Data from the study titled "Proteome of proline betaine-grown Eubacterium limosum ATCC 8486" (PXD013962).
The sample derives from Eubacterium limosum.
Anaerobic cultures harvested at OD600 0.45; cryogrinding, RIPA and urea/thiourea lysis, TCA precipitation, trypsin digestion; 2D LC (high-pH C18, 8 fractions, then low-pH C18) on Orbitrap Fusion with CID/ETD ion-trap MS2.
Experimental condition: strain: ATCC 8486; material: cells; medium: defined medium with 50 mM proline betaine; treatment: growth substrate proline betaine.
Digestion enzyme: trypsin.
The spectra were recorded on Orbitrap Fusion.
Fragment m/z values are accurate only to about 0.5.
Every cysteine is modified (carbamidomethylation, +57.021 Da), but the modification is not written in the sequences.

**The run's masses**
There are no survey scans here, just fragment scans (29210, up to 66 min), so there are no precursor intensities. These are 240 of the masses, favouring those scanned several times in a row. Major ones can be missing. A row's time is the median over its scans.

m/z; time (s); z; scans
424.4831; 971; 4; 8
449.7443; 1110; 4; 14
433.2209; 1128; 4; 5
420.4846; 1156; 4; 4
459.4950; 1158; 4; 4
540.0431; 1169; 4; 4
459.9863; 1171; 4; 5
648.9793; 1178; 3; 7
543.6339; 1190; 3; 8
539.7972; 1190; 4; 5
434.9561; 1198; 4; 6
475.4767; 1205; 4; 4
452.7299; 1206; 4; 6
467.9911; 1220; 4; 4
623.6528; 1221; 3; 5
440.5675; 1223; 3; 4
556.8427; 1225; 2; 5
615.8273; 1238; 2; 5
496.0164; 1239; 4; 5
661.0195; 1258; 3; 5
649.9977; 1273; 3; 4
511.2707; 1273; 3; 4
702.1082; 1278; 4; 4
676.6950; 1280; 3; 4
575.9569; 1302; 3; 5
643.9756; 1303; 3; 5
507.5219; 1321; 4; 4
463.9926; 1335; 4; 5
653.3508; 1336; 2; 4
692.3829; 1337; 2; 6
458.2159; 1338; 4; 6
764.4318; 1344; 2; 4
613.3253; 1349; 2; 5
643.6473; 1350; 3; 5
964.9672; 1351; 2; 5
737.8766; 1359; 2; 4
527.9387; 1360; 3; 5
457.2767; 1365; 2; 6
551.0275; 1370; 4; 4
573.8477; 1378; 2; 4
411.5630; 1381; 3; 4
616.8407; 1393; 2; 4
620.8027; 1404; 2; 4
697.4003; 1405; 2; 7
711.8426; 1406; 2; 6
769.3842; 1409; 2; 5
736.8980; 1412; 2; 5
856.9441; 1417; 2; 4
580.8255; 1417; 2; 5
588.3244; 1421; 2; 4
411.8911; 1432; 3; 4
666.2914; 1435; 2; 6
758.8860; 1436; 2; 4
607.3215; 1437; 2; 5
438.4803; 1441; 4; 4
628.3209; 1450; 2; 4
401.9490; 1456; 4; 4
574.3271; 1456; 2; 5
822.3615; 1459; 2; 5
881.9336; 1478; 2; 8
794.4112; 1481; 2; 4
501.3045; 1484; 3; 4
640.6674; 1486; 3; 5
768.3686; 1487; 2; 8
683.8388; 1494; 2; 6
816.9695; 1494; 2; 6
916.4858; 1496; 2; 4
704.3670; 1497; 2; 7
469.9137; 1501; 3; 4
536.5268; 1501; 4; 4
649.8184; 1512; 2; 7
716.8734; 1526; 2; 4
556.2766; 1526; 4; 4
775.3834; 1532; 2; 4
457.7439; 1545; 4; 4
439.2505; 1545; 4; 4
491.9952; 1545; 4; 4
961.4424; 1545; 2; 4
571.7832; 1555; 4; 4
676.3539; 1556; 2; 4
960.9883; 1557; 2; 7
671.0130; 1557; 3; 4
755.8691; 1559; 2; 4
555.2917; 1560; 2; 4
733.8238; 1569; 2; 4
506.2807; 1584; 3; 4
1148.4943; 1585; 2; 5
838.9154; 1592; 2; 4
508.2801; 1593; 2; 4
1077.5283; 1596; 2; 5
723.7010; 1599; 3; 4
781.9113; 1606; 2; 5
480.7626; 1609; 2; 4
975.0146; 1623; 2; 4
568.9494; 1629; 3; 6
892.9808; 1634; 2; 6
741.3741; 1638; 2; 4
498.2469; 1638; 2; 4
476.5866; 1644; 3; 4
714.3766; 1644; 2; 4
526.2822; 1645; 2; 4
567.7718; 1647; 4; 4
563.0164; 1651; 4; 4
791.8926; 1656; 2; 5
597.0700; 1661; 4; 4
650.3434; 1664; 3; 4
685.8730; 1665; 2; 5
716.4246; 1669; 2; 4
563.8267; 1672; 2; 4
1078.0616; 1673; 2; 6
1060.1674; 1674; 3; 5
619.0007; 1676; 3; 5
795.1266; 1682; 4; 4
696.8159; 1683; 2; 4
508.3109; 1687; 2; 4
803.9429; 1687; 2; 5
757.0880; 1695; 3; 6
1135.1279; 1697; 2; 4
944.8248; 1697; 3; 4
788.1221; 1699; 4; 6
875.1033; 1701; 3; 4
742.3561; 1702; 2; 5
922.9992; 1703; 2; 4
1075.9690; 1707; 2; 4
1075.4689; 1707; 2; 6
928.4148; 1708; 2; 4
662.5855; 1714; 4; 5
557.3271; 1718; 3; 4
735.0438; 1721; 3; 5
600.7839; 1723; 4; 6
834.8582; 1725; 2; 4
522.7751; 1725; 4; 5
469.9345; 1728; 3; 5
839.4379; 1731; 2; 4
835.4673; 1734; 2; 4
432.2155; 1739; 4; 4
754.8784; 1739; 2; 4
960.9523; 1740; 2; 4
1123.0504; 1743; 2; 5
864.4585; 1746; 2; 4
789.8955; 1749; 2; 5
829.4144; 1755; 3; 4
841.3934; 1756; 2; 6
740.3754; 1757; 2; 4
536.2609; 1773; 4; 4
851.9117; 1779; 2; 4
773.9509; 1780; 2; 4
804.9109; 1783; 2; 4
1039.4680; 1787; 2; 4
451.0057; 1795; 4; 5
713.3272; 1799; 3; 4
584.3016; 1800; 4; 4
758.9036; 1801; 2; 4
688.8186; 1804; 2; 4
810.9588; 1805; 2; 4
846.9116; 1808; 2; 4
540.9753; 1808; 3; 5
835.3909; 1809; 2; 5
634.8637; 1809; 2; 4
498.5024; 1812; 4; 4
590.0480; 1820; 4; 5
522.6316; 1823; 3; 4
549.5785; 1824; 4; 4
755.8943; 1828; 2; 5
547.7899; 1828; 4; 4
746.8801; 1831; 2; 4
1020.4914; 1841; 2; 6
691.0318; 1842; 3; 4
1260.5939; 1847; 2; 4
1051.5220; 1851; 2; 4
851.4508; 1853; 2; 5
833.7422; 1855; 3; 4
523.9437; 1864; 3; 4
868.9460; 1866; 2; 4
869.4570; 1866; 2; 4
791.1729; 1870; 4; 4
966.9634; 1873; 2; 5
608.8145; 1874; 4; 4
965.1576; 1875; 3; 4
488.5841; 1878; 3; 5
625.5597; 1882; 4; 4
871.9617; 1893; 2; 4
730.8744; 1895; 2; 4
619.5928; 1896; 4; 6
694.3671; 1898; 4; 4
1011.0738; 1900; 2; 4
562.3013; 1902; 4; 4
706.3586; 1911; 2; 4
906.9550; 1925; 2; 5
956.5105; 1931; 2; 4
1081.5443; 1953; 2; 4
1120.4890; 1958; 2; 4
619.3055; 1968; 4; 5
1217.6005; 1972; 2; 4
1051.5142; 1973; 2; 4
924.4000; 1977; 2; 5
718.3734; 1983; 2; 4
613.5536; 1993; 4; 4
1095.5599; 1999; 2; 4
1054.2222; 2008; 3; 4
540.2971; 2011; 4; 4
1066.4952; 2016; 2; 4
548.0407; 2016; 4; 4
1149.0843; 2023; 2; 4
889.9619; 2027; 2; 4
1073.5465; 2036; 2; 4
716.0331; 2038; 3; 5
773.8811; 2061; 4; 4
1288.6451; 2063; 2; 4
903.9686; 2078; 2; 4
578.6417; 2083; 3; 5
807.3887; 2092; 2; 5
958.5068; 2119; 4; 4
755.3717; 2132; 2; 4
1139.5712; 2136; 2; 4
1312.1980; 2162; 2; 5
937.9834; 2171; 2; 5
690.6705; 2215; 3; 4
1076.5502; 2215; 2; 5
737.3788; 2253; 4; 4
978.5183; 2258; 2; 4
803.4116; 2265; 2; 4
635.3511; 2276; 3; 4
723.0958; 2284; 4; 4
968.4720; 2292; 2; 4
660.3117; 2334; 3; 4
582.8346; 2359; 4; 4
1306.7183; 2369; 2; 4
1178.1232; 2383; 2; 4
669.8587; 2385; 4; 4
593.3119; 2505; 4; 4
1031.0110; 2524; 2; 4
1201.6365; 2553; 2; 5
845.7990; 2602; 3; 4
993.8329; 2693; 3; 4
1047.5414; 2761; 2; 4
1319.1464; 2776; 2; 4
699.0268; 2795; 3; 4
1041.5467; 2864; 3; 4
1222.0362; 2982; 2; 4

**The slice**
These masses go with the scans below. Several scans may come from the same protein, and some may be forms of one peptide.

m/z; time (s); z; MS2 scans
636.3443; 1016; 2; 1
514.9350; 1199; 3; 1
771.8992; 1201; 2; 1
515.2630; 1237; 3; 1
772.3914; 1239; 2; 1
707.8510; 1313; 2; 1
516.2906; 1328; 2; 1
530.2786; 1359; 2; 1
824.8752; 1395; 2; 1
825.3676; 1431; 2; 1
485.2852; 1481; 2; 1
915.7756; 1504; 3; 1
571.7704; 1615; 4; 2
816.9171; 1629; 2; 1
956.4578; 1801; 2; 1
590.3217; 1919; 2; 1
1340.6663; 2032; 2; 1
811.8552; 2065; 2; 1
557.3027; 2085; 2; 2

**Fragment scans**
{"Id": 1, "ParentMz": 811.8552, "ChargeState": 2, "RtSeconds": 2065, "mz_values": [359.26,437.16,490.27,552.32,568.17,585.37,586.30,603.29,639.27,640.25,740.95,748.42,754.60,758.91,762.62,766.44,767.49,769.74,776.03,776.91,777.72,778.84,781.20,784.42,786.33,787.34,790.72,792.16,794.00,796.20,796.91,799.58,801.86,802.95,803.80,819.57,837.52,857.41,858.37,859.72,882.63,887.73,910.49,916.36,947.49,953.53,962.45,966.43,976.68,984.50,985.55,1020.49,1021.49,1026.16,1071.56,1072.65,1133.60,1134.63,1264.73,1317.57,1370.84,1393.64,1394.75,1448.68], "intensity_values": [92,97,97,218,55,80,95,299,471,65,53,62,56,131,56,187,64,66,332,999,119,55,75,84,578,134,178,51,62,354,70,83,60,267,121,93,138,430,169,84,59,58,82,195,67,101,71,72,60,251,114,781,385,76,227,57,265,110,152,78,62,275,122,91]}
Call: TQEMIYAFSDMMR - almost certain
From: histidine kinase (B2M23_06115, A0A0U3FTR4)
Annotated peaks: 1020.49 [y8] | 786.33 [y6] | 639.27 [y5] | 857.41 [y7] | 1021.49 [y8 iso1] | 603.29 [b5] | 1393.64 [y11] | 802.95 [parent-H2O²⁺] | 1133.60 [y9] | 984.50 [b8] | 1071.56 [b9] | 552.32 [y4] | 766.44 [b6] | 858.37 [y7 iso1] | 1264.73 [y10] | 837.52 [b7] | 787.34 [y6 iso1] | 1394.75 [y11 iso1] | 985.55 [b8 iso1] | 1134.63 [y9 iso1] | 437.16 [y3] | 490.27 [b4] | 586.30 [b5-NH3] | 359.26 [b3] | 1448.68 [b12] | 585.37 [b5-H2O] | 1317.57 [b11] | 966.43 [b8-H2O] | 640.25 [y5 iso1] | 767.49 [b6 iso1] | 748.42 [b6-H2O] | 1072.65 [b9 iso1]

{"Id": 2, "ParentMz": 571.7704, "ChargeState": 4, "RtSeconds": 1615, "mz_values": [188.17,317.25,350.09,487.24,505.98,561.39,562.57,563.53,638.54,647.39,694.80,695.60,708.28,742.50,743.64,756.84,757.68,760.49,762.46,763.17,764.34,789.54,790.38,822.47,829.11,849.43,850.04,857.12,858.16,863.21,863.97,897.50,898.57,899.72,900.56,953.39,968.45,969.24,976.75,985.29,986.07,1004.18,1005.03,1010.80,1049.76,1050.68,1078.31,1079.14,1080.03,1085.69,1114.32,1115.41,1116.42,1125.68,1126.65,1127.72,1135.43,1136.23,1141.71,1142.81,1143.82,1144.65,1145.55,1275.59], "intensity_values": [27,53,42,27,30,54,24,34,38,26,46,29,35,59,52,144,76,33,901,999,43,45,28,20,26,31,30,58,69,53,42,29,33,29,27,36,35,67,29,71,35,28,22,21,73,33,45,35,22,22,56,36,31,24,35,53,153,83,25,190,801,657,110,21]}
Call: no reliable match

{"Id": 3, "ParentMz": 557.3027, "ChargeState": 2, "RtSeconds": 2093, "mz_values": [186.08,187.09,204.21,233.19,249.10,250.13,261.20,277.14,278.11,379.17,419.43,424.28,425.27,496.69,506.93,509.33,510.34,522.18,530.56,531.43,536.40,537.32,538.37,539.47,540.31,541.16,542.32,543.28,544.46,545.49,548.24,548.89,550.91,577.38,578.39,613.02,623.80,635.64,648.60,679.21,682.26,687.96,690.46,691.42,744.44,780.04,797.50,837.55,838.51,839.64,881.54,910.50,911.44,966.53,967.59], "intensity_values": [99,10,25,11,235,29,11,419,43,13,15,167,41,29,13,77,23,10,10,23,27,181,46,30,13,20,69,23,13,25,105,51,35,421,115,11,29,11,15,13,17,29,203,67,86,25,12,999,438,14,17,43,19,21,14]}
Call: FEFLPYLGK - almost certain
From: Type I-B CRISPR-associated protein Cas5 (B2M23_03895, A0AAC9QS55)
Annotated peaks: 837.55 [y7] | 838.51 [y7 iso1] | 577.38 [y5] | 277.14 [b2] | 249.10 [a2] | 690.46 [y6] | 537.32 [b4] | 424.28 [b3] | 578.39 [y5 iso1] | 548.24 [parent-H2O²⁺] | 186.08 [y2-H2O] | 509.33 [a4] | 691.42 [y6 iso1] | 538.37 [b4 iso1] | 910.50 [b7] | 425.27 [b3 iso1] | 204.21 [y2] | 966.53 [y8] | 911.44 [b7 iso1]

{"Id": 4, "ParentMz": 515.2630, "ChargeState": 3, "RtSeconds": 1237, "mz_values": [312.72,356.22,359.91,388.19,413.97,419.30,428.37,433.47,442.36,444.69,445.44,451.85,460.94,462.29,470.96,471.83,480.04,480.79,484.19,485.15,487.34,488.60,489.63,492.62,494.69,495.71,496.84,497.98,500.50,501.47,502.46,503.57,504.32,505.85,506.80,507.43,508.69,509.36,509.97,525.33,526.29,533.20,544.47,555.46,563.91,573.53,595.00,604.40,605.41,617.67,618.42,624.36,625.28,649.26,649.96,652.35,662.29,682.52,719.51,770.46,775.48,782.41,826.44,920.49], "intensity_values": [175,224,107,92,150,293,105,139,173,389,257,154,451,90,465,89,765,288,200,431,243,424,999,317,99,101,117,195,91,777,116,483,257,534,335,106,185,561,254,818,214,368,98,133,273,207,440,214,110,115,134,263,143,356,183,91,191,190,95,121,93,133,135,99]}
Call: KVQTFNN[+0.9840]SVGYASK - less likely; alternatively KVQTFN[+0.9840]NSVGYASK - less likely
The peaks do not settle the modification site.
From: Type I-B CRISPR-associated protein Cas5 (B2M23_03895, A0AAC9QS55), if the peptide is right
Annotated peaks, taking the likeliest candidate: 525.33 [y5] | 509.36 [parent-H2O³⁺] | 470.96 [y9²⁺] | 460.94 [b8²⁺] | 595.00 [y11²⁺] | 624.36 [y6] | 356.22 [b3 or y7²⁺] | 526.29 [y5 iso1] | 604.40 [b5] | 413.97 [y8²⁺] | 625.28 [y6 iso1] | 826.44 [y8] | 605.41 [b5 iso1] | 359.91 [b6²⁺] | 920.49 [b8] | 544.47 [y10²⁺]

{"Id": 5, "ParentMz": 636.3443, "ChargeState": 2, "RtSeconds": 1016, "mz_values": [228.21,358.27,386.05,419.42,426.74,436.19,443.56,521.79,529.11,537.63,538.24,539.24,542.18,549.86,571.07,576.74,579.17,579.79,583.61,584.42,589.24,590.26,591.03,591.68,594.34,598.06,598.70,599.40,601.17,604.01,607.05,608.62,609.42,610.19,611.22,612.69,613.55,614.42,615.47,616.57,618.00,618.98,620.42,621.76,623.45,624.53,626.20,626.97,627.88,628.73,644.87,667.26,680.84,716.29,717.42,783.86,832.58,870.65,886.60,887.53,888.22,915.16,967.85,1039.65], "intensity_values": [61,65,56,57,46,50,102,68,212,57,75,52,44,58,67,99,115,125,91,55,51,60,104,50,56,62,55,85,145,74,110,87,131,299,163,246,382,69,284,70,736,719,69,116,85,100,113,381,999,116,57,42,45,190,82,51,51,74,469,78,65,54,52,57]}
Call: NTGIGINNANKR - highly likely
From: histidine kinase (B2M23_06115, A0A0U3FTR4)
Annotated peaks: 886.60 [y8] | 626.97 [parent-H2O²⁺] | 529.11 [y10²⁺] | 716.29 [y6] | 579.79 [y11²⁺] | 717.42 [y6 iso1] | 887.53 [y8 iso1] | 538.24 [b6-H2O] | 358.27 [a4] | 1039.65 [y10-NH3]

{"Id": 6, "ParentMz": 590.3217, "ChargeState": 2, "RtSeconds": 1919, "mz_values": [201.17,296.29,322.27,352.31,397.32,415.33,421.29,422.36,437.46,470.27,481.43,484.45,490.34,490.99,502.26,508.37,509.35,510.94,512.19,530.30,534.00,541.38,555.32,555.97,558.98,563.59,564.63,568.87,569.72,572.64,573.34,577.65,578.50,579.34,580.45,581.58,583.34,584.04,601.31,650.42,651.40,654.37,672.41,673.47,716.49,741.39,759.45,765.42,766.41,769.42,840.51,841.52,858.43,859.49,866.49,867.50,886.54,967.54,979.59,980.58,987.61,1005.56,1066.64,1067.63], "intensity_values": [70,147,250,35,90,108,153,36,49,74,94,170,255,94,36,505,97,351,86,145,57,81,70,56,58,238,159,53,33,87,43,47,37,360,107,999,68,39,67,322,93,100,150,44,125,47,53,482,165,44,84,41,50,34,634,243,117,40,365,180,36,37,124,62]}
Call: ISLTDAASVFR - almost certain
From: Type I-B CRISPR-associated protein Cas5 (B2M23_03895, A0AAC9QS55)
Annotated peaks: 581.58 [parent-H2O²⁺] | 866.49 [y8] | 508.37 [y4] | 765.42 [y7] | 979.59 [y9] | 579.34 [y5] | 650.42 [y6] | 490.34 [y4-H2O or y9²⁺] | 322.27 [y2] | 867.50 [y8 iso1] | 980.58 [y9 iso1] | 766.41 [y7 iso1] | 421.29 [y3] | 672.41 [b7] | 296.29 [b3-H2O] | 530.30 [b5] | 1066.64 [y10] | 415.33 [b4] | 580.45 [y5 iso1] | 654.37 [b7-H2O] | 509.35 [y4 iso1] | 481.43 [y9-H2O²⁺] | 651.40 [y6 iso1] | 397.32 [b4-H2O] | 840.51 [b9-H2O] | 201.17 [b2] | 583.34 [b6-H2O] | 601.31 [b6] | 1067.63 [y10 iso1] | 534.00 [y10²⁺] | 759.45 [b8] | 858.43 [b9] | 741.39 [b8-H2O] | 673.47 [b7 iso1] | 573.34 [a6] | 1005.56 [b10] | 422.36 [y3 iso1] | 987.61 [b10-H2O] | 859.49 [b9 iso1]

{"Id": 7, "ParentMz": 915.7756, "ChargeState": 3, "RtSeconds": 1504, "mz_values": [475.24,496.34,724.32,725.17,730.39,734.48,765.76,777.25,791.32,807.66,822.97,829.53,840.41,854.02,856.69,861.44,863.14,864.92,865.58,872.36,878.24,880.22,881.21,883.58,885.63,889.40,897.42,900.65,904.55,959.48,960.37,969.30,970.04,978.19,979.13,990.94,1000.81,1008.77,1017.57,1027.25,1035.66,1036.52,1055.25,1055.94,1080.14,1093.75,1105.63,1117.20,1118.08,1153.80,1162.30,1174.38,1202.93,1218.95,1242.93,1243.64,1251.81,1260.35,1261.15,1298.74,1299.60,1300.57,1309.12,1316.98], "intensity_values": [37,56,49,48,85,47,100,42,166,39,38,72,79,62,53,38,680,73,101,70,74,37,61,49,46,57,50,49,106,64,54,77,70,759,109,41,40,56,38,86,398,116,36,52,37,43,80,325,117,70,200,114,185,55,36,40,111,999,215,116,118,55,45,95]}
Call: ILDGNYDPEAQGNDKNTGIGINNANK - almost certain
From: histidine kinase (B2M23_06115, A0A0U3FTR4)
Annotated peaks: 1260.35 [y24²⁺] | 978.19 [y19²⁺] | 1035.66 [y20²⁺] | 1117.20 [y21²⁺] | 1202.93 [y23²⁺] | 791.32 [b7] | 1174.38 [y22²⁺] | 765.76 [y15²⁺] | 1316.98 [y25²⁺] | 730.39 [y7] | 829.53 [y16²⁺] | 900.65 [y9] | 1093.75 [b21²⁺] | 1243.64 [y12] | 1017.57 [b9]

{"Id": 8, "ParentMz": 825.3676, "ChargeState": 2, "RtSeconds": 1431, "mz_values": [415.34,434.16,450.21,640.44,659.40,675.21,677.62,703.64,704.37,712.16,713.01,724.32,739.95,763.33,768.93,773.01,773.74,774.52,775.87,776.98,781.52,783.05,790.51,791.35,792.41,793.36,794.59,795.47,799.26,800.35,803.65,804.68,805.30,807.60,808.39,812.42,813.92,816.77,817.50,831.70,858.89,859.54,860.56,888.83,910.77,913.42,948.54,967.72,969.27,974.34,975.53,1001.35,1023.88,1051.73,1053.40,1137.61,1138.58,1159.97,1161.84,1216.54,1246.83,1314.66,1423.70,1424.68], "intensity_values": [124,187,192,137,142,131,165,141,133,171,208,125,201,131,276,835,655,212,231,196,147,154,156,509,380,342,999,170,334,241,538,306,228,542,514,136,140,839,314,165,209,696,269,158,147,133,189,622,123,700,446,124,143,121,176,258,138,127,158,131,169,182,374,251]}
Call: ILDGNYDPEAQGN[+0.9840]DK - highly likely
From: histidine kinase (B2M23_06115, A0A0U3FTR4)
Annotated peaks: 816.77 [parent-H2O²⁺] | 974.34 [y9] | 859.54 [y8] | 791.35 [b7] | 975.53 [y9 iso1] | 1423.70 [y13] | 768.93 [y14²⁺] | 860.56 [y8 iso1] | 1137.61 [y10] | 1424.68 [y13 iso1] | 434.16 [y4] | 659.40 [b6-NH3] | 1138.58 [y10 iso1] | 1216.54 [b11]

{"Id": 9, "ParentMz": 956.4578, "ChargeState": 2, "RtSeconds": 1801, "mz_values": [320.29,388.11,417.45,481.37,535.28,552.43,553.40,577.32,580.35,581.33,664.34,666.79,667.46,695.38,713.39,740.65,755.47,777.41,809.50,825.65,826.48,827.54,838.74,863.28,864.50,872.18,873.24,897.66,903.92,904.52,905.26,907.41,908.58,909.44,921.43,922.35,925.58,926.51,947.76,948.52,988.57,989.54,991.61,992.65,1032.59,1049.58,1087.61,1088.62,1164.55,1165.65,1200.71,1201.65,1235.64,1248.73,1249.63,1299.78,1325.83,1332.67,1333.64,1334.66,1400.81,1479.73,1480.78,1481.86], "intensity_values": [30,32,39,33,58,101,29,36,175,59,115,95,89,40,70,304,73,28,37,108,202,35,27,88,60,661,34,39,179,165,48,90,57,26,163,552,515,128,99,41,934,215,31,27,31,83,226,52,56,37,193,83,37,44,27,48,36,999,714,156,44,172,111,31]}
Call: VYGLFPADQGSLSEDSAR - almost certain
From: Type I-B CRISPR-associated protein Cas5 (B2M23_03895, A0AAC9QS55)
Annotated peaks: 1332.67 [y13] | 1333.64 [y13 iso1] | 740.65 [y14²⁺] | 580.35 [b5] | 1479.73 [y14] | 904.52 [y9-NH3] | 921.43 [y9] | 664.34 [y6] | 1480.78 [y14 iso1] | 825.65 [y16²⁺] | 552.43 [a5] | 947.76 [parent-H2O²⁺] | 666.79 [y13²⁺] | 907.41 [y17²⁺] | 863.28 [b8] | 1049.58 [y10] | 864.50 [y8] | 581.33 [b5 iso1] | 1164.55 [y11] | 1248.73 [b12] | 1235.64 [y12] | 1165.65 [y11 iso1] | 577.32 [y5] | 991.61 [b9] | 1032.59 [y10-NH3] | 320.29 [b3] | 777.41 [y7] | 1249.63 [b12 iso1]

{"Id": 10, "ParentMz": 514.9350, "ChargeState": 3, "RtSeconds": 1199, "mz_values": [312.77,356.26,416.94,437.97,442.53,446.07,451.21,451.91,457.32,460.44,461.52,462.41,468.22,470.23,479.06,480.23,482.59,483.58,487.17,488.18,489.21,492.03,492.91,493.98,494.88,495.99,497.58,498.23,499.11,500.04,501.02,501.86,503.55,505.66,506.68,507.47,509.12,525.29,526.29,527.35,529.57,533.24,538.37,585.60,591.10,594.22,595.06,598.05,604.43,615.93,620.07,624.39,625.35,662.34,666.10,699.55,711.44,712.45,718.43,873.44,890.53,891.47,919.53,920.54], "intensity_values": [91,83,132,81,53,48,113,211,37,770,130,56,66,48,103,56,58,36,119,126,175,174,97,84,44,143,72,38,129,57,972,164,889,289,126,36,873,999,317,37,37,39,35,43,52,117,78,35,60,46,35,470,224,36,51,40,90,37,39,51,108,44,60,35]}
Call: KVQTFNNSVGYASK - almost certain
From: Type I-B CRISPR-associated protein Cas5 (B2M23_03895, A0AAC9QS55)
Annotated peaks: 525.29 [y5] | 501.02 [b9-H2O²⁺] | 509.12 [parent-H2O³⁺] | 460.44 [b8²⁺] | 624.39 [y6] | 526.29 [y5 iso1] | 625.35 [y6 iso1] | 416.94 [b7²⁺] | 594.22 [y11²⁺] | 451.21 [y4-NH3 or b8-H2O²⁺] | 312.77 [y6²⁺] | 711.44 [y7] | 356.26 [b3 or y7²⁺] | 468.22 [y4] | 604.43 [b5] | 919.53 [b8] | 470.23 [y9²⁺] | 718.43 [b6] | 457.32 [b4] | 712.45 [y7 iso1] | 538.37 [b10²⁺] | 920.54 [b8 iso1]

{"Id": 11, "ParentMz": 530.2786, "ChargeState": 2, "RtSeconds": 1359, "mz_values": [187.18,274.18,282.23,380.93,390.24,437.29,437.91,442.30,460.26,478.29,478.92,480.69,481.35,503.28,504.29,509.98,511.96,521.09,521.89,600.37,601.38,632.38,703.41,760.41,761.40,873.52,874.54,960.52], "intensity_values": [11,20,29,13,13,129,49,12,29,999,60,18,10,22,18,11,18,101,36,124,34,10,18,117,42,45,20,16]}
Call: VSICPLNEK - almost certain
From: Type I-B CRISPR-associated protein Cas5 (B2M23_03895, A0AAC9QS55)
Annotated peaks: 437.29 [y7²⁺] | 600.37 [y5] | 760.41 [y6] | 521.09 [parent-H2O²⁺] | 873.52 [y7] | 761.40 [y6 iso1] | 601.38 [y5 iso1] | 282.23 [b3-H2O] | 460.26 [b4] | 503.28 [y4] | 874.54 [y7 iso1] | 390.24 [y3] | 187.18 [b2]

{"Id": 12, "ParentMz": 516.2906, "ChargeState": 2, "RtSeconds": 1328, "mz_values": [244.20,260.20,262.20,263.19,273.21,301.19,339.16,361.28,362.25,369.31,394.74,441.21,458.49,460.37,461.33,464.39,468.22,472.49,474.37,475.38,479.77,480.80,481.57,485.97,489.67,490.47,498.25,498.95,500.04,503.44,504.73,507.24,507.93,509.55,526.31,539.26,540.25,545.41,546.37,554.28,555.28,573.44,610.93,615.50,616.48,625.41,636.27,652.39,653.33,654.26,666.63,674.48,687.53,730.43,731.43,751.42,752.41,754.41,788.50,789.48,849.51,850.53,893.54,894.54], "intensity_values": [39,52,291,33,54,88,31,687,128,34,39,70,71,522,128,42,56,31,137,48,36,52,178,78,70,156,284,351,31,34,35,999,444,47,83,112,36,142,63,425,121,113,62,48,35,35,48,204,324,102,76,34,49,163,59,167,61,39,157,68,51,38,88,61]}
Call: ENTNIVTLK - highly likely
From: histidine kinase (B2M23_06115, A0A0U3FTR4)
Annotated peaks: 507.24 [parent-H2O²⁺] | 361.28 [y3] | 460.37 [y4] | 554.28 [b5-H2O] | 653.33 [b6-H2O] | 788.50 [y7] | 362.25 [y3 iso1] | 461.33 [y4 iso1] | 573.44 [y5] | 654.26 [b6-H2O iso1] | 441.21 [b4-H2O] | 789.48 [y7 iso1] | 260.20 [y2] | 687.53 [y6] | 244.20 [b2] | 754.41 [b7-H2O]

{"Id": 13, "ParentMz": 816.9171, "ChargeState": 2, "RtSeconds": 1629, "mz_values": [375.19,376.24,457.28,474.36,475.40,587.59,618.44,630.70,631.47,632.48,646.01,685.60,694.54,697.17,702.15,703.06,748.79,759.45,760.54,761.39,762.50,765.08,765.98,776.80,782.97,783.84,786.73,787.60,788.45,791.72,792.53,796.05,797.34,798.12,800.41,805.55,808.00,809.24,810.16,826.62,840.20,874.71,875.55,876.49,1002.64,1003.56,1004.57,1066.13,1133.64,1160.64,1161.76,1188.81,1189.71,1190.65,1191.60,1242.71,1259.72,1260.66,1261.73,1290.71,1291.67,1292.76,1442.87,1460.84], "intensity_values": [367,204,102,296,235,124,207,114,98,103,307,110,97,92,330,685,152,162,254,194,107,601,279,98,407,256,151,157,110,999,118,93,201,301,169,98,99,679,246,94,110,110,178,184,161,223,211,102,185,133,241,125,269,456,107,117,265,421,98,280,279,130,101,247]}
Call: VMITGEQDGDIVTVR - highly likely
From: histidine kinase (B2M23_06115, A0A0U3FTR4)
Annotated peaks: 375.19 [y3] | 702.15 [y6 or y13²⁺] | 474.36 [y4] | 759.45 [y7 or b7] | 1002.64 [y9] | 587.59 [y5] | 457.28 [y4-NH3] | 808.00 [parent-H2O²⁺]

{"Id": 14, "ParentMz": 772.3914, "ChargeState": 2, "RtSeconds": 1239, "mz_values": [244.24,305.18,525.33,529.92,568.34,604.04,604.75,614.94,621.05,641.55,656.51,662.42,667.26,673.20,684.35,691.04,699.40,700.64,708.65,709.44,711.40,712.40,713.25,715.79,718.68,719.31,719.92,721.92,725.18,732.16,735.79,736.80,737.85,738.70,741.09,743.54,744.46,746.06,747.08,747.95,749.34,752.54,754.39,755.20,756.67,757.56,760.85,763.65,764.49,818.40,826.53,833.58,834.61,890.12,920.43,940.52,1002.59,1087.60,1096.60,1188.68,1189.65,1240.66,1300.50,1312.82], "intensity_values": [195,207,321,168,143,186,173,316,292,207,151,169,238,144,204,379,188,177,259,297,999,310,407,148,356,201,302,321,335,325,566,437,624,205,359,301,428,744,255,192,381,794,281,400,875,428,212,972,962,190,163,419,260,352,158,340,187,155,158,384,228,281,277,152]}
Call: KVQTFNN[+0.9840]SVGYASK - highly likely
From: Type I-B CRISPR-associated protein Cas5 (B2M23_03895, A0AAC9QS55)
Annotated peaks: 711.40 [y7] | 763.65 [parent-H2O²⁺] | 833.58 [b7] | 1188.68 [y11] | 940.52 [y9] | 525.33 [y5] | 712.40 [y7 iso1] | 834.61 [b7 iso1] | 708.65 [y13²⁺] | 1189.65 [y11 iso1] | 305.18 [y3] | 699.40 [b13²⁺ or y13-H2O²⁺] | 1002.59 [b9-NH3] | 826.53 [y8] | 920.43 [b8] | 1087.60 [y10]

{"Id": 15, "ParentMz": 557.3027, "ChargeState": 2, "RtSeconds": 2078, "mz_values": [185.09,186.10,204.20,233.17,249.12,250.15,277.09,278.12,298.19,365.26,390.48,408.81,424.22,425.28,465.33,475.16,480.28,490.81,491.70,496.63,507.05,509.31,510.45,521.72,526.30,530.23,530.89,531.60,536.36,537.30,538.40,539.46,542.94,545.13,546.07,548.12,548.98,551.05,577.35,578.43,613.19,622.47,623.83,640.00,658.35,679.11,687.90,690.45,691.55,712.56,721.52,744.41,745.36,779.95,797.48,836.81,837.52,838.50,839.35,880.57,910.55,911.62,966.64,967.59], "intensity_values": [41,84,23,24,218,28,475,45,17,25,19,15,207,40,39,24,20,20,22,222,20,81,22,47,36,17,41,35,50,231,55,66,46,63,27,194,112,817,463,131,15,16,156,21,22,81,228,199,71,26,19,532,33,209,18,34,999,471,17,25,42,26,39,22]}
Same precursor as scan 3 and at about the same time. The peaks in common include scan 3's b3, b4, b7, y2, y5, y6, y7 and y8.
Call: FEFLPYLGK - almost certain
From: Type I-B CRISPR-associated protein Cas5 (B2M23_03895, A0AAC9QS55)
Annotated peaks: 837.52 [y7] | 277.09 [b2] | 838.50 [y7 iso1] | 577.35 [y5] | 537.30 [b4] | 249.12 [a2] | 424.22 [b3] | 690.45 [y6] | 548.12 [parent-H2O²⁺] | 578.43 [y5 iso1] | 186.10 [y2-H2O] | 509.31 [a4] | 691.55 [y6 iso1] | 538.40 [b4 iso1] | 910.55 [b7] | 425.28 [b3 iso1] | 966.64 [y8] | 911.62 [b7 iso1] | 204.20 [y2] | 480.28 [y4] | 797.48 [b6]

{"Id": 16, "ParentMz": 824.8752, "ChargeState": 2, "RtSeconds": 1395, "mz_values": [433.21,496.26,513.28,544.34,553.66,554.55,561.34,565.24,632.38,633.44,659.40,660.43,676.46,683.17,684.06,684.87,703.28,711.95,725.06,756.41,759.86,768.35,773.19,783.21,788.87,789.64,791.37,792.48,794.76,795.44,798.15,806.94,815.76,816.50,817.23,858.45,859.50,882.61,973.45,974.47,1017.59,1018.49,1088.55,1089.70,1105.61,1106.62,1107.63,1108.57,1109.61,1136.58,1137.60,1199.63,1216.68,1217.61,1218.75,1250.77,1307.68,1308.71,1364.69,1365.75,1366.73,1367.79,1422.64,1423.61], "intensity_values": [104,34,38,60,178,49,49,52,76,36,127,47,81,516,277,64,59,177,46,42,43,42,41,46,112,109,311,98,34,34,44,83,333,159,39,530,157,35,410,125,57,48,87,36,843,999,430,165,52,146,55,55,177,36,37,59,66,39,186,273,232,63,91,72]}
Against scan 7, the neutral mass is about 1096.57 Da lighter. Recurring here: scan 7's b7 and b9. Shifted by that mass, divided by the ion's charge: scan 7's y24²⁺ to 711.95 (y13²⁺ here), y25²⁺ to 768.35 (y14²⁺ here).
Call: ILDGNYDPEAQGNDK - almost certain
From: histidine kinase (B2M23_06115, A0A0U3FTR4)
Annotated peaks: 858.45 [y8] | 973.45 [y9] | 815.76 [parent-H2O²⁺] | 791.37 [b7] | 711.95 [y13²⁺] | 1216.68 [b11] | 859.50 [y8 iso1] | 1136.58 [y10] | 659.40 [b6-NH3] | 974.47 [y9 iso1] | 433.21 [y4] | 792.48 [b7 iso1] | 1422.64 [y13] | 1088.55 [b10] | 676.46 [b6] | 632.38 [y6] | 1423.61 [y13 iso1] | 1307.68 [y12] | 544.34 [y5-NH3] | 1017.59 [b9] | 1137.60 [y10 iso1] | 1199.63 [b11-NH3] | 561.34 [y5] | 660.43 [b6-NH3 iso1] | 768.35 [y14²⁺] | 1308.71 [y12 iso1] | 513.28 [b5] | 1089.70 [b10 iso1] | 1217.61 [b11 iso1] | 633.44 [y6 iso1] | 496.26 [b5-NH3]

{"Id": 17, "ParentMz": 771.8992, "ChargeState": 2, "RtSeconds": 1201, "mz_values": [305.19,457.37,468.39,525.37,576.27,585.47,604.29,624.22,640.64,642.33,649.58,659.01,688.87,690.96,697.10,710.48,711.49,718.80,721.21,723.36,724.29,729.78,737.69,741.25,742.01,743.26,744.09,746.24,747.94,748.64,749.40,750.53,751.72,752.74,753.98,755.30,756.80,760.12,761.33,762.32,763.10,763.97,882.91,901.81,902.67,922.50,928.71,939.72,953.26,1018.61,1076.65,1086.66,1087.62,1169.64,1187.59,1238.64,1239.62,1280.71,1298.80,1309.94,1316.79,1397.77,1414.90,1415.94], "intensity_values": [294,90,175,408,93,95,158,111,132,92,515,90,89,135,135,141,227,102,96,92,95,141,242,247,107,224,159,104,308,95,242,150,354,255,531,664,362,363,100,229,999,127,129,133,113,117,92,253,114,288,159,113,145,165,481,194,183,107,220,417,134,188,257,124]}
Same neutral mass as scan 10, in a different charge state and at about the same time. The peaks in common include scan 10's b4, b5, y4, y5, y6 and y7.
Call: KVQTFNNSVGYASK - almost certain
From: Type I-B CRISPR-associated protein Cas5 (B2M23_03895, A0AAC9QS55)
Annotated peaks: 763.10 [parent-H2O²⁺] | 649.58 [y12-H2O²⁺] | 1187.59 [y11] | 1309.94 [b12] | 525.37 [y5] | 305.19 [y3] | 1018.61 [b9] | 1414.90 [y13] | 939.72 [y9] | 711.49 [y7] | 1238.64 [b11] | 1397.77 [y13-NH3] | 1239.62 [b11 iso1] | 468.39 [y4] | 1169.64 [y11-H2O] | 604.29 [b5] | 1415.94 [y13 iso1] | 922.50 [y9-NH3] | 1086.66 [y10] | 624.22 [y6] | 457.37 [b4]

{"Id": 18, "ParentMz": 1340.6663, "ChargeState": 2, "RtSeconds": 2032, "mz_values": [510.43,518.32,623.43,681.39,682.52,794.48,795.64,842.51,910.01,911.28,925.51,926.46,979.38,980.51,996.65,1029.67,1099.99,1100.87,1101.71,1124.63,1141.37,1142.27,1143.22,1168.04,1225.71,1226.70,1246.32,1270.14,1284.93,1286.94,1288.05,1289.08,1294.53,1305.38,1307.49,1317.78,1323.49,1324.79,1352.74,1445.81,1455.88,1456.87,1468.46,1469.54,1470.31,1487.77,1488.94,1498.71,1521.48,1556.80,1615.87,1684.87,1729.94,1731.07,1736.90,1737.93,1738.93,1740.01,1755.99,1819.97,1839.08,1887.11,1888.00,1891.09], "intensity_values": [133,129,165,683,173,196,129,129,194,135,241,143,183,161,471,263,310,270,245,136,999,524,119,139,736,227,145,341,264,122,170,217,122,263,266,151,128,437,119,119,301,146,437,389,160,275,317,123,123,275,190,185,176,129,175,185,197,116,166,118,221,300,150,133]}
Call: LPVALEPACNQYVTQAMIYTNQR - almost certain
From: Type I-B CRISPR-associated protein Cas5 (B2M23_03895, A0AAC9QS55)
Annotated peaks: 1225.71 [y10] | 681.39 [y5] | 996.65 [y8] | 1324.79 [y11] | 1488.94 [y12 iso1] | 1455.88 [b13] | 1887.11 [b17] | 1487.77 [y12] | 1556.80 [b14] | 1029.67 [y17²⁺] | 925.51 [y7] | 1226.70 [y10 iso1] | 794.48 [y6] | 1615.87 [y13] | 1684.87 [b15] | 1729.94 [y14] | 682.52 [y5 iso1] | 1755.99 [b16] | 623.43 [b6] | 1888.00 [b17 iso1] | 1456.87 [b13 iso1] | 926.46 [y7 iso1] | 1124.63 [y9] | 518.32 [y4] | 795.64 [y6 iso1] | 1731.07 [y14 iso1]

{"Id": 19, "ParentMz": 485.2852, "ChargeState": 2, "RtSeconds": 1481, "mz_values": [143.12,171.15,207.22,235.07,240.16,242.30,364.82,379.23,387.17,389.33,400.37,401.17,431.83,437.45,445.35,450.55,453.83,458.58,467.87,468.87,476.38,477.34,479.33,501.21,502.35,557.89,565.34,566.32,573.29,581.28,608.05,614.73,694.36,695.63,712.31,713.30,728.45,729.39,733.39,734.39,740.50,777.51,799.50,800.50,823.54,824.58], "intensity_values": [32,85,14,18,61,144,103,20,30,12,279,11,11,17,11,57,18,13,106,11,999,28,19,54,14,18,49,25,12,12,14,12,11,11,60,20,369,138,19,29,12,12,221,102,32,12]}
Call: GIAPELIEK - almost certain
From: histidine kinase (B2M23_06115, A0A0U3FTR4)
Annotated peaks: 476.38 [parent-H2O²⁺] | 728.45 [y6] | 400.37 [y7²⁺] | 799.50 [y7] | 242.30 [b3] | 729.39 [y6 iso1] | 364.82 [y6²⁺] | 800.50 [y7 iso1] | 171.15 [b2] | 143.12 [a2] | 823.54 [b8] | 824.58 [b8 iso1]

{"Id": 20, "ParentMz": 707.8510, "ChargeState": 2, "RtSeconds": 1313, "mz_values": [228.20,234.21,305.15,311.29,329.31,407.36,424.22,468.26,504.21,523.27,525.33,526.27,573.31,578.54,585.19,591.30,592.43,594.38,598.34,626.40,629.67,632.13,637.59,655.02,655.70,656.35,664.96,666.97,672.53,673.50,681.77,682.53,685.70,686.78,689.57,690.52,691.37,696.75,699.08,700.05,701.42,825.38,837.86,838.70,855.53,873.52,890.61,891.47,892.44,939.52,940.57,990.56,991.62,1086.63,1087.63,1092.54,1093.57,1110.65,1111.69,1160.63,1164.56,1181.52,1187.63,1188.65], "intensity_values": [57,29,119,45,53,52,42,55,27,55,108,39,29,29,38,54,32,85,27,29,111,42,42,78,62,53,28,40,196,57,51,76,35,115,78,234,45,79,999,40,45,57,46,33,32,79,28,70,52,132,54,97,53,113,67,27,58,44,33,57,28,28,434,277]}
Against scan 10, this peptide measures about 128.10 Da lighter. Recurring here: that scan's y4, y5 and y11²⁺. Shifted by that mass: that scan's b4 to 329.31 (b3 here).
Call: VQTFNNSVGYASK - almost certain
From: Type I-B CRISPR-associated protein Cas5 (B2M23_03895, A0AAC9QS55)
Annotated peaks: 699.08 [parent-H2O²⁺] | 1187.63 [y11] | 1188.65 [y11 iso1] | 939.52 [y9] | 305.15 [y3] | 1086.63 [y10] | 525.33 [y5] | 594.38 [y11²⁺] | 873.52 [b8-NH3] | 1087.63 [y10 iso1] | 1093.57 [b10-NH3] | 825.38 [y8] | 228.20 [b2] | 468.26 [y4] | 940.57 [y9 iso1] | 329.31 [b3] | 311.29 [b3-H2O] | 1110.65 [b10] | 526.27 [y5 iso1] | 1111.69 [b10 iso1] | 573.31 [b5-NH3] | 234.21 [y2] | 1164.56 [b11-NH3] | 1181.52 [b11] | 890.61 [b8] | 1092.54 [b10-H2O]

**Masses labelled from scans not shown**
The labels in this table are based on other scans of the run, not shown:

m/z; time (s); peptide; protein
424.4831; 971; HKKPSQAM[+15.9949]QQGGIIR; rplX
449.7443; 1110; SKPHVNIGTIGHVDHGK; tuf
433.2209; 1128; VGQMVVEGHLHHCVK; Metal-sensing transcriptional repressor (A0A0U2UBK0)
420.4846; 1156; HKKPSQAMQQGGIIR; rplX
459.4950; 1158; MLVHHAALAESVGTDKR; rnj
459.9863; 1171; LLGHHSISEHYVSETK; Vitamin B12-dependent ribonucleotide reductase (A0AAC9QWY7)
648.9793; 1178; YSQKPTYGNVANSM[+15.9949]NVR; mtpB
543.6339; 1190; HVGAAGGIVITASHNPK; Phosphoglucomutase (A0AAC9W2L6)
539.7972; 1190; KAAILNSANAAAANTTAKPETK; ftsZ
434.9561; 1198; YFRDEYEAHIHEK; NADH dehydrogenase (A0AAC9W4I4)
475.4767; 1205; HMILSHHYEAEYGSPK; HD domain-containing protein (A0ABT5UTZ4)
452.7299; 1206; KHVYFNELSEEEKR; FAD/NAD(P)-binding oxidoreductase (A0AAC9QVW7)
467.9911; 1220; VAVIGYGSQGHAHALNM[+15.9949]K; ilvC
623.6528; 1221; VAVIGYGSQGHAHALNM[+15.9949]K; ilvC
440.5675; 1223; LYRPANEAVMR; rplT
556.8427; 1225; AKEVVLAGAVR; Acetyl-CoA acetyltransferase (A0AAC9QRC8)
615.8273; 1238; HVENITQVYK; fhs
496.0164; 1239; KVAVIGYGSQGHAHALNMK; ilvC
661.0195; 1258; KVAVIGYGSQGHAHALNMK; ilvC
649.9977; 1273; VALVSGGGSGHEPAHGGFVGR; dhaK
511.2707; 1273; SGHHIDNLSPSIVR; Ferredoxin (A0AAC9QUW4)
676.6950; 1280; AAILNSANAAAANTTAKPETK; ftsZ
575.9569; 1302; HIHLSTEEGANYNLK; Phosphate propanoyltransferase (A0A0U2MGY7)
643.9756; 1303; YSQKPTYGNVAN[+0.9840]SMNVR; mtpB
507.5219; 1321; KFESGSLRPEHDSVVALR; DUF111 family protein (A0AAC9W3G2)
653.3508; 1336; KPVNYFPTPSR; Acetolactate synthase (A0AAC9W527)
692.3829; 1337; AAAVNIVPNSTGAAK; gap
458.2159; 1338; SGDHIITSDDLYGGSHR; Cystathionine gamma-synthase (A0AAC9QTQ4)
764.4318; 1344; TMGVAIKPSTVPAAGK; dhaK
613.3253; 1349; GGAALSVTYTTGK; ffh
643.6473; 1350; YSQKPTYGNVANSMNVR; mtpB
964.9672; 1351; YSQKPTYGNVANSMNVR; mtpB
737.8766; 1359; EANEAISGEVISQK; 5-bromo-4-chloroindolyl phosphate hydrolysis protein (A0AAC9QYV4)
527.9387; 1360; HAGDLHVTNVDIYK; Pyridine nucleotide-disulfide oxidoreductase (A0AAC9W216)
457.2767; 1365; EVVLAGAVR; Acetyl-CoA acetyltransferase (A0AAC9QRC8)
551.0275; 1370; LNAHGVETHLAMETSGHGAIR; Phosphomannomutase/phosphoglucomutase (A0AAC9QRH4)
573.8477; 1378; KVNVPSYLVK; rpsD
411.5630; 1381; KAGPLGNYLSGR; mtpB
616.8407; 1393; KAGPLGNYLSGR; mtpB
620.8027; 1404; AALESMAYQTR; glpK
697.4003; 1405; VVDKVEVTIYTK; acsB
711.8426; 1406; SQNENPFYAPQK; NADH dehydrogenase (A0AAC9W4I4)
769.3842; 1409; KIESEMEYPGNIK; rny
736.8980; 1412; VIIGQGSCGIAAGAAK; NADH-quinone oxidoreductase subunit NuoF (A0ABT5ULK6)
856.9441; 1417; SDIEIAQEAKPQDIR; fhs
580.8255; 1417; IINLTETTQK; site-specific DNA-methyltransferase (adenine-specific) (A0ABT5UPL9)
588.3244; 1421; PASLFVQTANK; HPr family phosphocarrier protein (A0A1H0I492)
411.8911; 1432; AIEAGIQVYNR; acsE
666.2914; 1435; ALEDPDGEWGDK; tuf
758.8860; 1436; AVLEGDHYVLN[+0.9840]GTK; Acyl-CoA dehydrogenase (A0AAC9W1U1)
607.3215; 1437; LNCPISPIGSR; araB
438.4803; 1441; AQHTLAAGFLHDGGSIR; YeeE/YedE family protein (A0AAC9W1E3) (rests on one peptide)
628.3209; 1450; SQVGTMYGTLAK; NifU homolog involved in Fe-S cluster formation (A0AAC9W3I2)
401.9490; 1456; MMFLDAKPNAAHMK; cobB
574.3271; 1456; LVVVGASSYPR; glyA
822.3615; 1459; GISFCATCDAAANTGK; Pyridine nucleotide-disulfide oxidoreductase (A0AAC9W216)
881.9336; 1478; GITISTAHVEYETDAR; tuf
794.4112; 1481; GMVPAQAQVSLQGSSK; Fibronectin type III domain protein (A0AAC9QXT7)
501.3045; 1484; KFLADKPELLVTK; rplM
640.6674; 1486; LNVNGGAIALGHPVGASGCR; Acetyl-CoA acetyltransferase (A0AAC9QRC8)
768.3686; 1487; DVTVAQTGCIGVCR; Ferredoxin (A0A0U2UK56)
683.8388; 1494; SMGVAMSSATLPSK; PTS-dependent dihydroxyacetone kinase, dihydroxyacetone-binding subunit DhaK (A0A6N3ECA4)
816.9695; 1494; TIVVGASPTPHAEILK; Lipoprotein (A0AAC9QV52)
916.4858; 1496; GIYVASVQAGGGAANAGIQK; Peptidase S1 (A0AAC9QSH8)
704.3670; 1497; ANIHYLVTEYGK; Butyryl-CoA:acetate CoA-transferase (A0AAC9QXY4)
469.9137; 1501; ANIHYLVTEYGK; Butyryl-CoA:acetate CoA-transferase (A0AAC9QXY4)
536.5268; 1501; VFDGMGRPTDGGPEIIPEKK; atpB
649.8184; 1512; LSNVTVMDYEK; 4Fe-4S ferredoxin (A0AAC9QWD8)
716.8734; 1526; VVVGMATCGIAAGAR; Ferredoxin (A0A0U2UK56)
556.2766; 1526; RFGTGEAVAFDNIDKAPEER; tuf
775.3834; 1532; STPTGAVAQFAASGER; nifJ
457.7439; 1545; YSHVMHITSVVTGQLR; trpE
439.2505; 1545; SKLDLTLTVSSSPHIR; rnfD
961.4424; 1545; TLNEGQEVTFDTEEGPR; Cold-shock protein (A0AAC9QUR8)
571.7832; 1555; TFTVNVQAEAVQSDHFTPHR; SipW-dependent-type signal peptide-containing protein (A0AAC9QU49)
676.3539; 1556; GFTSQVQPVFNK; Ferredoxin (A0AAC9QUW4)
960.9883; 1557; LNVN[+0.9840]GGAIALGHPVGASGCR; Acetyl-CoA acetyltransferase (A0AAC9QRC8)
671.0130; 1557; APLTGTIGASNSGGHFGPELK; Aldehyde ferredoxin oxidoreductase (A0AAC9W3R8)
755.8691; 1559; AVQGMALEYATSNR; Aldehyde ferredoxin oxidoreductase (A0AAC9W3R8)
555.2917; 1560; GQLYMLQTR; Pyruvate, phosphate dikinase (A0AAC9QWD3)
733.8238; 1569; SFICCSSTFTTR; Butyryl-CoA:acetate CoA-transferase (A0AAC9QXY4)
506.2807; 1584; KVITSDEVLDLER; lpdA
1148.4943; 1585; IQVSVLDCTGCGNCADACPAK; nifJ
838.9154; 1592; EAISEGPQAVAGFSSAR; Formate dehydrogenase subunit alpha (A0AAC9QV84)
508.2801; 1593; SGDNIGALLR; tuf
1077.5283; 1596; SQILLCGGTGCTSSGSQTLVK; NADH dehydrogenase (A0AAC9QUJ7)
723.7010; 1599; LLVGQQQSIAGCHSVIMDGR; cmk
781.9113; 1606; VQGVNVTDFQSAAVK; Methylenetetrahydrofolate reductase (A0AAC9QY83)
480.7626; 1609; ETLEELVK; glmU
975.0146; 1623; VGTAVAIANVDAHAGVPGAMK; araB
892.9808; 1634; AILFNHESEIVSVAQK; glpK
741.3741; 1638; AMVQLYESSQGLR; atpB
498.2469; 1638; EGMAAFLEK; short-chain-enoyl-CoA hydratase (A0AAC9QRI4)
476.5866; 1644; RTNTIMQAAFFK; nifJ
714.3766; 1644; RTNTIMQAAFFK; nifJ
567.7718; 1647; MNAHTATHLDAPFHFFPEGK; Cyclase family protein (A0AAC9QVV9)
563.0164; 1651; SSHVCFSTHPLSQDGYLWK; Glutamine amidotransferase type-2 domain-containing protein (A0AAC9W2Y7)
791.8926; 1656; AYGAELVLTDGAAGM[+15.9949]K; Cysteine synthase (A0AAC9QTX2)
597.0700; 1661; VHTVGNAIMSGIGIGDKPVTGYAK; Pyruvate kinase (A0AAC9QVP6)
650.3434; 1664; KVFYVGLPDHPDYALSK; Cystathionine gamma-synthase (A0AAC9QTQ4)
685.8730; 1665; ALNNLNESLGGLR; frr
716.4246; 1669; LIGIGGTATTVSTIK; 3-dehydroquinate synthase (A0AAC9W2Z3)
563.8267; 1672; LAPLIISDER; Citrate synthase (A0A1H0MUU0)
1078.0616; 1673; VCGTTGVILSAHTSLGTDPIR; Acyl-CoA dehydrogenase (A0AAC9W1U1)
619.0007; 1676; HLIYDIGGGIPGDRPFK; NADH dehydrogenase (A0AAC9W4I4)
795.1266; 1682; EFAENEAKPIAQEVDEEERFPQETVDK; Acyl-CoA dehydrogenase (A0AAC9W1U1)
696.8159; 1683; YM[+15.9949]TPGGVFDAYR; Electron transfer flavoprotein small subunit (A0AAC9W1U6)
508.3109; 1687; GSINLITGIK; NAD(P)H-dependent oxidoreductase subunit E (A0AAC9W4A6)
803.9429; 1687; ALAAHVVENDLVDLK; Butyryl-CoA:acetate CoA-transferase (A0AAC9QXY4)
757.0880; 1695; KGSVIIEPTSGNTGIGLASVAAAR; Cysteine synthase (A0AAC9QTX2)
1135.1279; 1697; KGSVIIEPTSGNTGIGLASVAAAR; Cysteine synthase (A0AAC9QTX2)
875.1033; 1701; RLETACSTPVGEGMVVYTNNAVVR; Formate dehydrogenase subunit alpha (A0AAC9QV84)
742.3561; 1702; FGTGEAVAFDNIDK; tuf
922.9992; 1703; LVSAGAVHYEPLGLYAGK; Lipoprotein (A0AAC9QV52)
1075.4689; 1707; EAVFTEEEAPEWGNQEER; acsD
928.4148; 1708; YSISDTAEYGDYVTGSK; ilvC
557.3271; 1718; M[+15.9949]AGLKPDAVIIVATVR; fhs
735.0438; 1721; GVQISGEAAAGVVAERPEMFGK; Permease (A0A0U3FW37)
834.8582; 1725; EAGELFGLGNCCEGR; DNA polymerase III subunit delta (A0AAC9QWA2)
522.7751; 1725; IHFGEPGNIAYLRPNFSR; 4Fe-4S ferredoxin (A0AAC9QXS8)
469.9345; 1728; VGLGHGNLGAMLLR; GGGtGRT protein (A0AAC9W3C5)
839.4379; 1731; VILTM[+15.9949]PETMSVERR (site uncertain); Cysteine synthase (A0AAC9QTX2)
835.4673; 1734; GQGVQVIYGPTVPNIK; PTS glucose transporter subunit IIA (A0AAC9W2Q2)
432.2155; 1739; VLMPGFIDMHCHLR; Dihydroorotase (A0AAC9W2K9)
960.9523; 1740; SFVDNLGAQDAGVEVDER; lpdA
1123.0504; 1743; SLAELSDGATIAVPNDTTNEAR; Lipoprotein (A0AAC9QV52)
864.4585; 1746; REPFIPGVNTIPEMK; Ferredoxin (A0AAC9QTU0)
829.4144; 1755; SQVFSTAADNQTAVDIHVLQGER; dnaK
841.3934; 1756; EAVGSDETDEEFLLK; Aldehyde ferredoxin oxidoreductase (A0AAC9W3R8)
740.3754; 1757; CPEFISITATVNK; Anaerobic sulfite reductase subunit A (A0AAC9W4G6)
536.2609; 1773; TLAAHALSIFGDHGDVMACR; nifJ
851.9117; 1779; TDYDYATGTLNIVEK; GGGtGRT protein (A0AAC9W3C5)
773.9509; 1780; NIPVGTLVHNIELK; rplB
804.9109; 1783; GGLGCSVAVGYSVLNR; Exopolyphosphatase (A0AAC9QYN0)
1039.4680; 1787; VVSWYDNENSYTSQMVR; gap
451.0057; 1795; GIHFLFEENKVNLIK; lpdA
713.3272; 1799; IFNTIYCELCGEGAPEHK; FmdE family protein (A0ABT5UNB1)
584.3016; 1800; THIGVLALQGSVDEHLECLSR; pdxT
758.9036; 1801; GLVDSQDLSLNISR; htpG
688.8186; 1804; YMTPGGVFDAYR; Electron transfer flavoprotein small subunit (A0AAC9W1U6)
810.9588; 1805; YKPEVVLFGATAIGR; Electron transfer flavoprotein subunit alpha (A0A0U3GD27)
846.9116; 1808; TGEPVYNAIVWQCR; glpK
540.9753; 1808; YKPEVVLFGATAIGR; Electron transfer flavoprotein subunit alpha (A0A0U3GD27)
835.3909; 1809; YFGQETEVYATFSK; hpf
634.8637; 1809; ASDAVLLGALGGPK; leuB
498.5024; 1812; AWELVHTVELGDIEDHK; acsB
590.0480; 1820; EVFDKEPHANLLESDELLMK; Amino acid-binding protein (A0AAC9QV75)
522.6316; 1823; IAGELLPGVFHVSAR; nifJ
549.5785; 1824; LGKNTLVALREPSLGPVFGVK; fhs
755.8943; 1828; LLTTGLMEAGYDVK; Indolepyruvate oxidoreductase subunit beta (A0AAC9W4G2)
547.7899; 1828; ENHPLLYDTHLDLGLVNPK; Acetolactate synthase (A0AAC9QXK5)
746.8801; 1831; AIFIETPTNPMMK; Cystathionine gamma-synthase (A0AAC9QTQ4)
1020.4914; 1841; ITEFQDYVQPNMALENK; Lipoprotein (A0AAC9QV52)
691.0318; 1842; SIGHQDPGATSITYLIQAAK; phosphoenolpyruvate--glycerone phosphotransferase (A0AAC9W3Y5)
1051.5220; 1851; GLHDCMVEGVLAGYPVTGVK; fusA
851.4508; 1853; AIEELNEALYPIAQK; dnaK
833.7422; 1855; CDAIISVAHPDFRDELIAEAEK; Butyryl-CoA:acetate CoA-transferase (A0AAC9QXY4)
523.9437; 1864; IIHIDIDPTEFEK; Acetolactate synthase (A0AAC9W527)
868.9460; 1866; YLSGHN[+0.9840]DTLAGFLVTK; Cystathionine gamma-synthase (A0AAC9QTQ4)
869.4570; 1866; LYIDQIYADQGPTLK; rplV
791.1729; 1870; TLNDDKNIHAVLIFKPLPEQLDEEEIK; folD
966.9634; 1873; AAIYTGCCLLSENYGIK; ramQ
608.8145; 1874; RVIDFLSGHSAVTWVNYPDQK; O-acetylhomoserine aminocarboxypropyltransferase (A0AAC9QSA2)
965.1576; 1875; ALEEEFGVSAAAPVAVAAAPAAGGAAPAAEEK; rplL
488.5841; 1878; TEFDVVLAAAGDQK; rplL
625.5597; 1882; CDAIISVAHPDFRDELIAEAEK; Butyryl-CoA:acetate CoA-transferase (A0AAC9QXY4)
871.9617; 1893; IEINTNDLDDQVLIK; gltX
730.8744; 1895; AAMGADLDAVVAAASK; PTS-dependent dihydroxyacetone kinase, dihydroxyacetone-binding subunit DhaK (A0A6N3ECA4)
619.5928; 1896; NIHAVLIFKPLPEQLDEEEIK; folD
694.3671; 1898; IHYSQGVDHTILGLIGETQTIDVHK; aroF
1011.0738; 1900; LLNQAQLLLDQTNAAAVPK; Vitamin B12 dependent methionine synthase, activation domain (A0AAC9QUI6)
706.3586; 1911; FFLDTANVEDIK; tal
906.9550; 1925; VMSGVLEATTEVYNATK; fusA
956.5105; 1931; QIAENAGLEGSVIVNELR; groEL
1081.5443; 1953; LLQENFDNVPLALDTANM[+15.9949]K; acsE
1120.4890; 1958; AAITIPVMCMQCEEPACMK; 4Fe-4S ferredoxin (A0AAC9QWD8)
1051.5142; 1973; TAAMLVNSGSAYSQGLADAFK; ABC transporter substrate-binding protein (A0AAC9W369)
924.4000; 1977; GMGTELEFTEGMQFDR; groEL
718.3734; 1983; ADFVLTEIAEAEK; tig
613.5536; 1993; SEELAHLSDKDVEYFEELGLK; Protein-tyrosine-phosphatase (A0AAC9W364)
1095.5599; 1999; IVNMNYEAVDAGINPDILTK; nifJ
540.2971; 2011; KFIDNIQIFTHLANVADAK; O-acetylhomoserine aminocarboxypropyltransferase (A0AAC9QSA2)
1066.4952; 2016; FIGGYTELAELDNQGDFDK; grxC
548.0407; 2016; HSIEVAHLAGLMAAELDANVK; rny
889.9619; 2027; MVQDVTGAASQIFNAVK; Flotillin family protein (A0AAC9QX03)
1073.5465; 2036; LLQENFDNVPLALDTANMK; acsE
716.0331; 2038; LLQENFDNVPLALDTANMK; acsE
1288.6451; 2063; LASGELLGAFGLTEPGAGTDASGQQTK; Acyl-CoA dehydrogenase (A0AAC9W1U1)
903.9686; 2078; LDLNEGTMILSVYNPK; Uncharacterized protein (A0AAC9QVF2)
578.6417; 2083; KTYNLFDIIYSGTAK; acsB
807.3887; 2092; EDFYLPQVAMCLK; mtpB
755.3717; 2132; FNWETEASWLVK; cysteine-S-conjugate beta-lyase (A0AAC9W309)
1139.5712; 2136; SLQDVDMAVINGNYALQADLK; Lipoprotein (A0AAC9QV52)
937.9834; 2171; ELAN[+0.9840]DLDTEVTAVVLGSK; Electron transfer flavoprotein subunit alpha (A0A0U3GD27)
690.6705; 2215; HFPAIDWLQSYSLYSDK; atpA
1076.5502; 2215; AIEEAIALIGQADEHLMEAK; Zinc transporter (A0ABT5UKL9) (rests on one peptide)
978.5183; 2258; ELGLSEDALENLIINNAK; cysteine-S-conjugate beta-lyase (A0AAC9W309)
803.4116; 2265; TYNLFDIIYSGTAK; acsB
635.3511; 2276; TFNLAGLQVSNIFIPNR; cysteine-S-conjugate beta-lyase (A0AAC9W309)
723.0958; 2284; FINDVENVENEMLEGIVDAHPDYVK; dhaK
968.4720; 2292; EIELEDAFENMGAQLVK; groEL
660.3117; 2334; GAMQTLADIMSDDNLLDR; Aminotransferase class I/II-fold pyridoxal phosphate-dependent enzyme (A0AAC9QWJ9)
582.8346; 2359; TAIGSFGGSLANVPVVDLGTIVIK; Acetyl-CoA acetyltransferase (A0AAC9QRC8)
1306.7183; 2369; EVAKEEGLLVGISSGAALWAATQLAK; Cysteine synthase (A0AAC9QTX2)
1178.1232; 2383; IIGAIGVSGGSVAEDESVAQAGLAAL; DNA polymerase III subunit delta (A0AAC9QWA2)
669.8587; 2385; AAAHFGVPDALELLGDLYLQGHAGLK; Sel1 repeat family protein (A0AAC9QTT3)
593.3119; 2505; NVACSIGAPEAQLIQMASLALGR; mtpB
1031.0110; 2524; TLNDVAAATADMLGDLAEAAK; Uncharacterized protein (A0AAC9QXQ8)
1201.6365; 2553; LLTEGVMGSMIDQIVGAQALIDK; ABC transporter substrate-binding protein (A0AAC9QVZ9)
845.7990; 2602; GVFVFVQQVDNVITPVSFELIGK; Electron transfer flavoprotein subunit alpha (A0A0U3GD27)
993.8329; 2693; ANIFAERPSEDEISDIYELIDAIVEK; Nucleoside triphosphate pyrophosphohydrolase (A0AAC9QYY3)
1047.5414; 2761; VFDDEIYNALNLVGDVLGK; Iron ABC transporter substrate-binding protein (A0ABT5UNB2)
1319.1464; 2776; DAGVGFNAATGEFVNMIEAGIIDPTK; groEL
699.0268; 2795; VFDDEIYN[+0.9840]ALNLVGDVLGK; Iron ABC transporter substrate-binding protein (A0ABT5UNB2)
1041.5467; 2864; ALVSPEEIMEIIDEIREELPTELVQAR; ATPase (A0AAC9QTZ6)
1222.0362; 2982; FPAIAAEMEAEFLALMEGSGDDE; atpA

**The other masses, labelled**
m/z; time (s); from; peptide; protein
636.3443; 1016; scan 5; NTGIGINNANKR; histidine kinase (A0A0U3FTR4)
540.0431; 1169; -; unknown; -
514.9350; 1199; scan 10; KVQTFNNSVGYASK; Type I-B CRISPR-associated protein Cas5 (A0AAC9QS55)
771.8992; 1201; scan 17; KVQTFNNSVGYASK; Type I-B CRISPR-associated protein Cas5 (A0AAC9QS55)
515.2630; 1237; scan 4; KVQTFNN[+0.9840]SVGYASK (only a guess); Type I-B CRISPR-associated protein Cas5 (A0AAC9QS55), if the peptide is right
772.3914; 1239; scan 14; KVQTFNN[+0.9840]SVGYASK; Type I-B CRISPR-associated protein Cas5 (A0AAC9QS55)
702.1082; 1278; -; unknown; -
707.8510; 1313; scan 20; VQTFNNSVGYASK; Type I-B CRISPR-associated protein Cas5 (A0AAC9QS55)
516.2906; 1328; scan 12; ENTNIVTLK; histidine kinase (A0A0U3FTR4)
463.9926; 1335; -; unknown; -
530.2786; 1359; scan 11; VSICPLNEK; Type I-B CRISPR-associated protein Cas5 (A0AAC9QS55)
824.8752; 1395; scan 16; ILDGNYDPEAQGNDK; histidine kinase (A0A0U3FTR4)
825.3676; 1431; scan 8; ILDGNYDPEAQGN[+0.9840]DK; histidine kinase (A0A0U3FTR4)
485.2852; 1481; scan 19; GIAPELIEK; histidine kinase (A0A0U3FTR4)
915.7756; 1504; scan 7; ILDGNYDPEAQGNDKNTGIGINNANK; histidine kinase (A0A0U3FTR4)
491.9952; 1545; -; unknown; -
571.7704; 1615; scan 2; unknown; -
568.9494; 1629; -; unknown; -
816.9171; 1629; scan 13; VMITGEQDGDIVTVR; histidine kinase (A0A0U3FTR4)
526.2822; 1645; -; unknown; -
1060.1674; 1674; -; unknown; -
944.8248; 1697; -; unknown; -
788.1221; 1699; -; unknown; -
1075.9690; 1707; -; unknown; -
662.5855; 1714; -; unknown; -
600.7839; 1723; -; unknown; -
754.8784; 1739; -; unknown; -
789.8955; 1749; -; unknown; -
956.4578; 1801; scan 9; VYGLFPADQGSLSEDSAR; Type I-B CRISPR-associated protein Cas5 (A0AAC9QS55)
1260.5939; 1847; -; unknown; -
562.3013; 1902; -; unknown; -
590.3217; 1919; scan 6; ISLTDAASVFR; Type I-B CRISPR-associated protein Cas5 (A0AAC9QS55)
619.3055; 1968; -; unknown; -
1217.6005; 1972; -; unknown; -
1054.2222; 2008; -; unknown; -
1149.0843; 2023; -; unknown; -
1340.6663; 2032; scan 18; LPVALEPACNQYVTQAMIYTNQR; Type I-B CRISPR-associated protein Cas5 (A0AAC9QS55)
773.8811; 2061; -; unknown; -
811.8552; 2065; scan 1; TQEMIYAFSDMMR; histidine kinase (A0A0U3FTR4)
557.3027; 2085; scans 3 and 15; FEFLPYLGK; Type I-B CRISPR-associated protein Cas5 (A0AAC9QS55)
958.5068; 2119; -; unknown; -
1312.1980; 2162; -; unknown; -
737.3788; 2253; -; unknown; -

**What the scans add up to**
- Scans 1, 5, 7, 8, 12, 13, 16 and 19: 7 peptides of histidine kinase (B2M23_06115, A0A0U3FTR4). These scans cover residues 238-250, 256-264, 326-340 and 347-382 of its 421 residues.
- Scans 3, 6, 9, 10, 11, 14, 15, 17, 18 and 20: 7 peptides of Type I-B CRISPR-associated protein Cas5 (B2M23_03895, A0AAC9QS55). These scans cover residues 70-78, 84-97, 138-146, 172-189 and 204-237 of its 246 residues. Scan 4 may belong here too.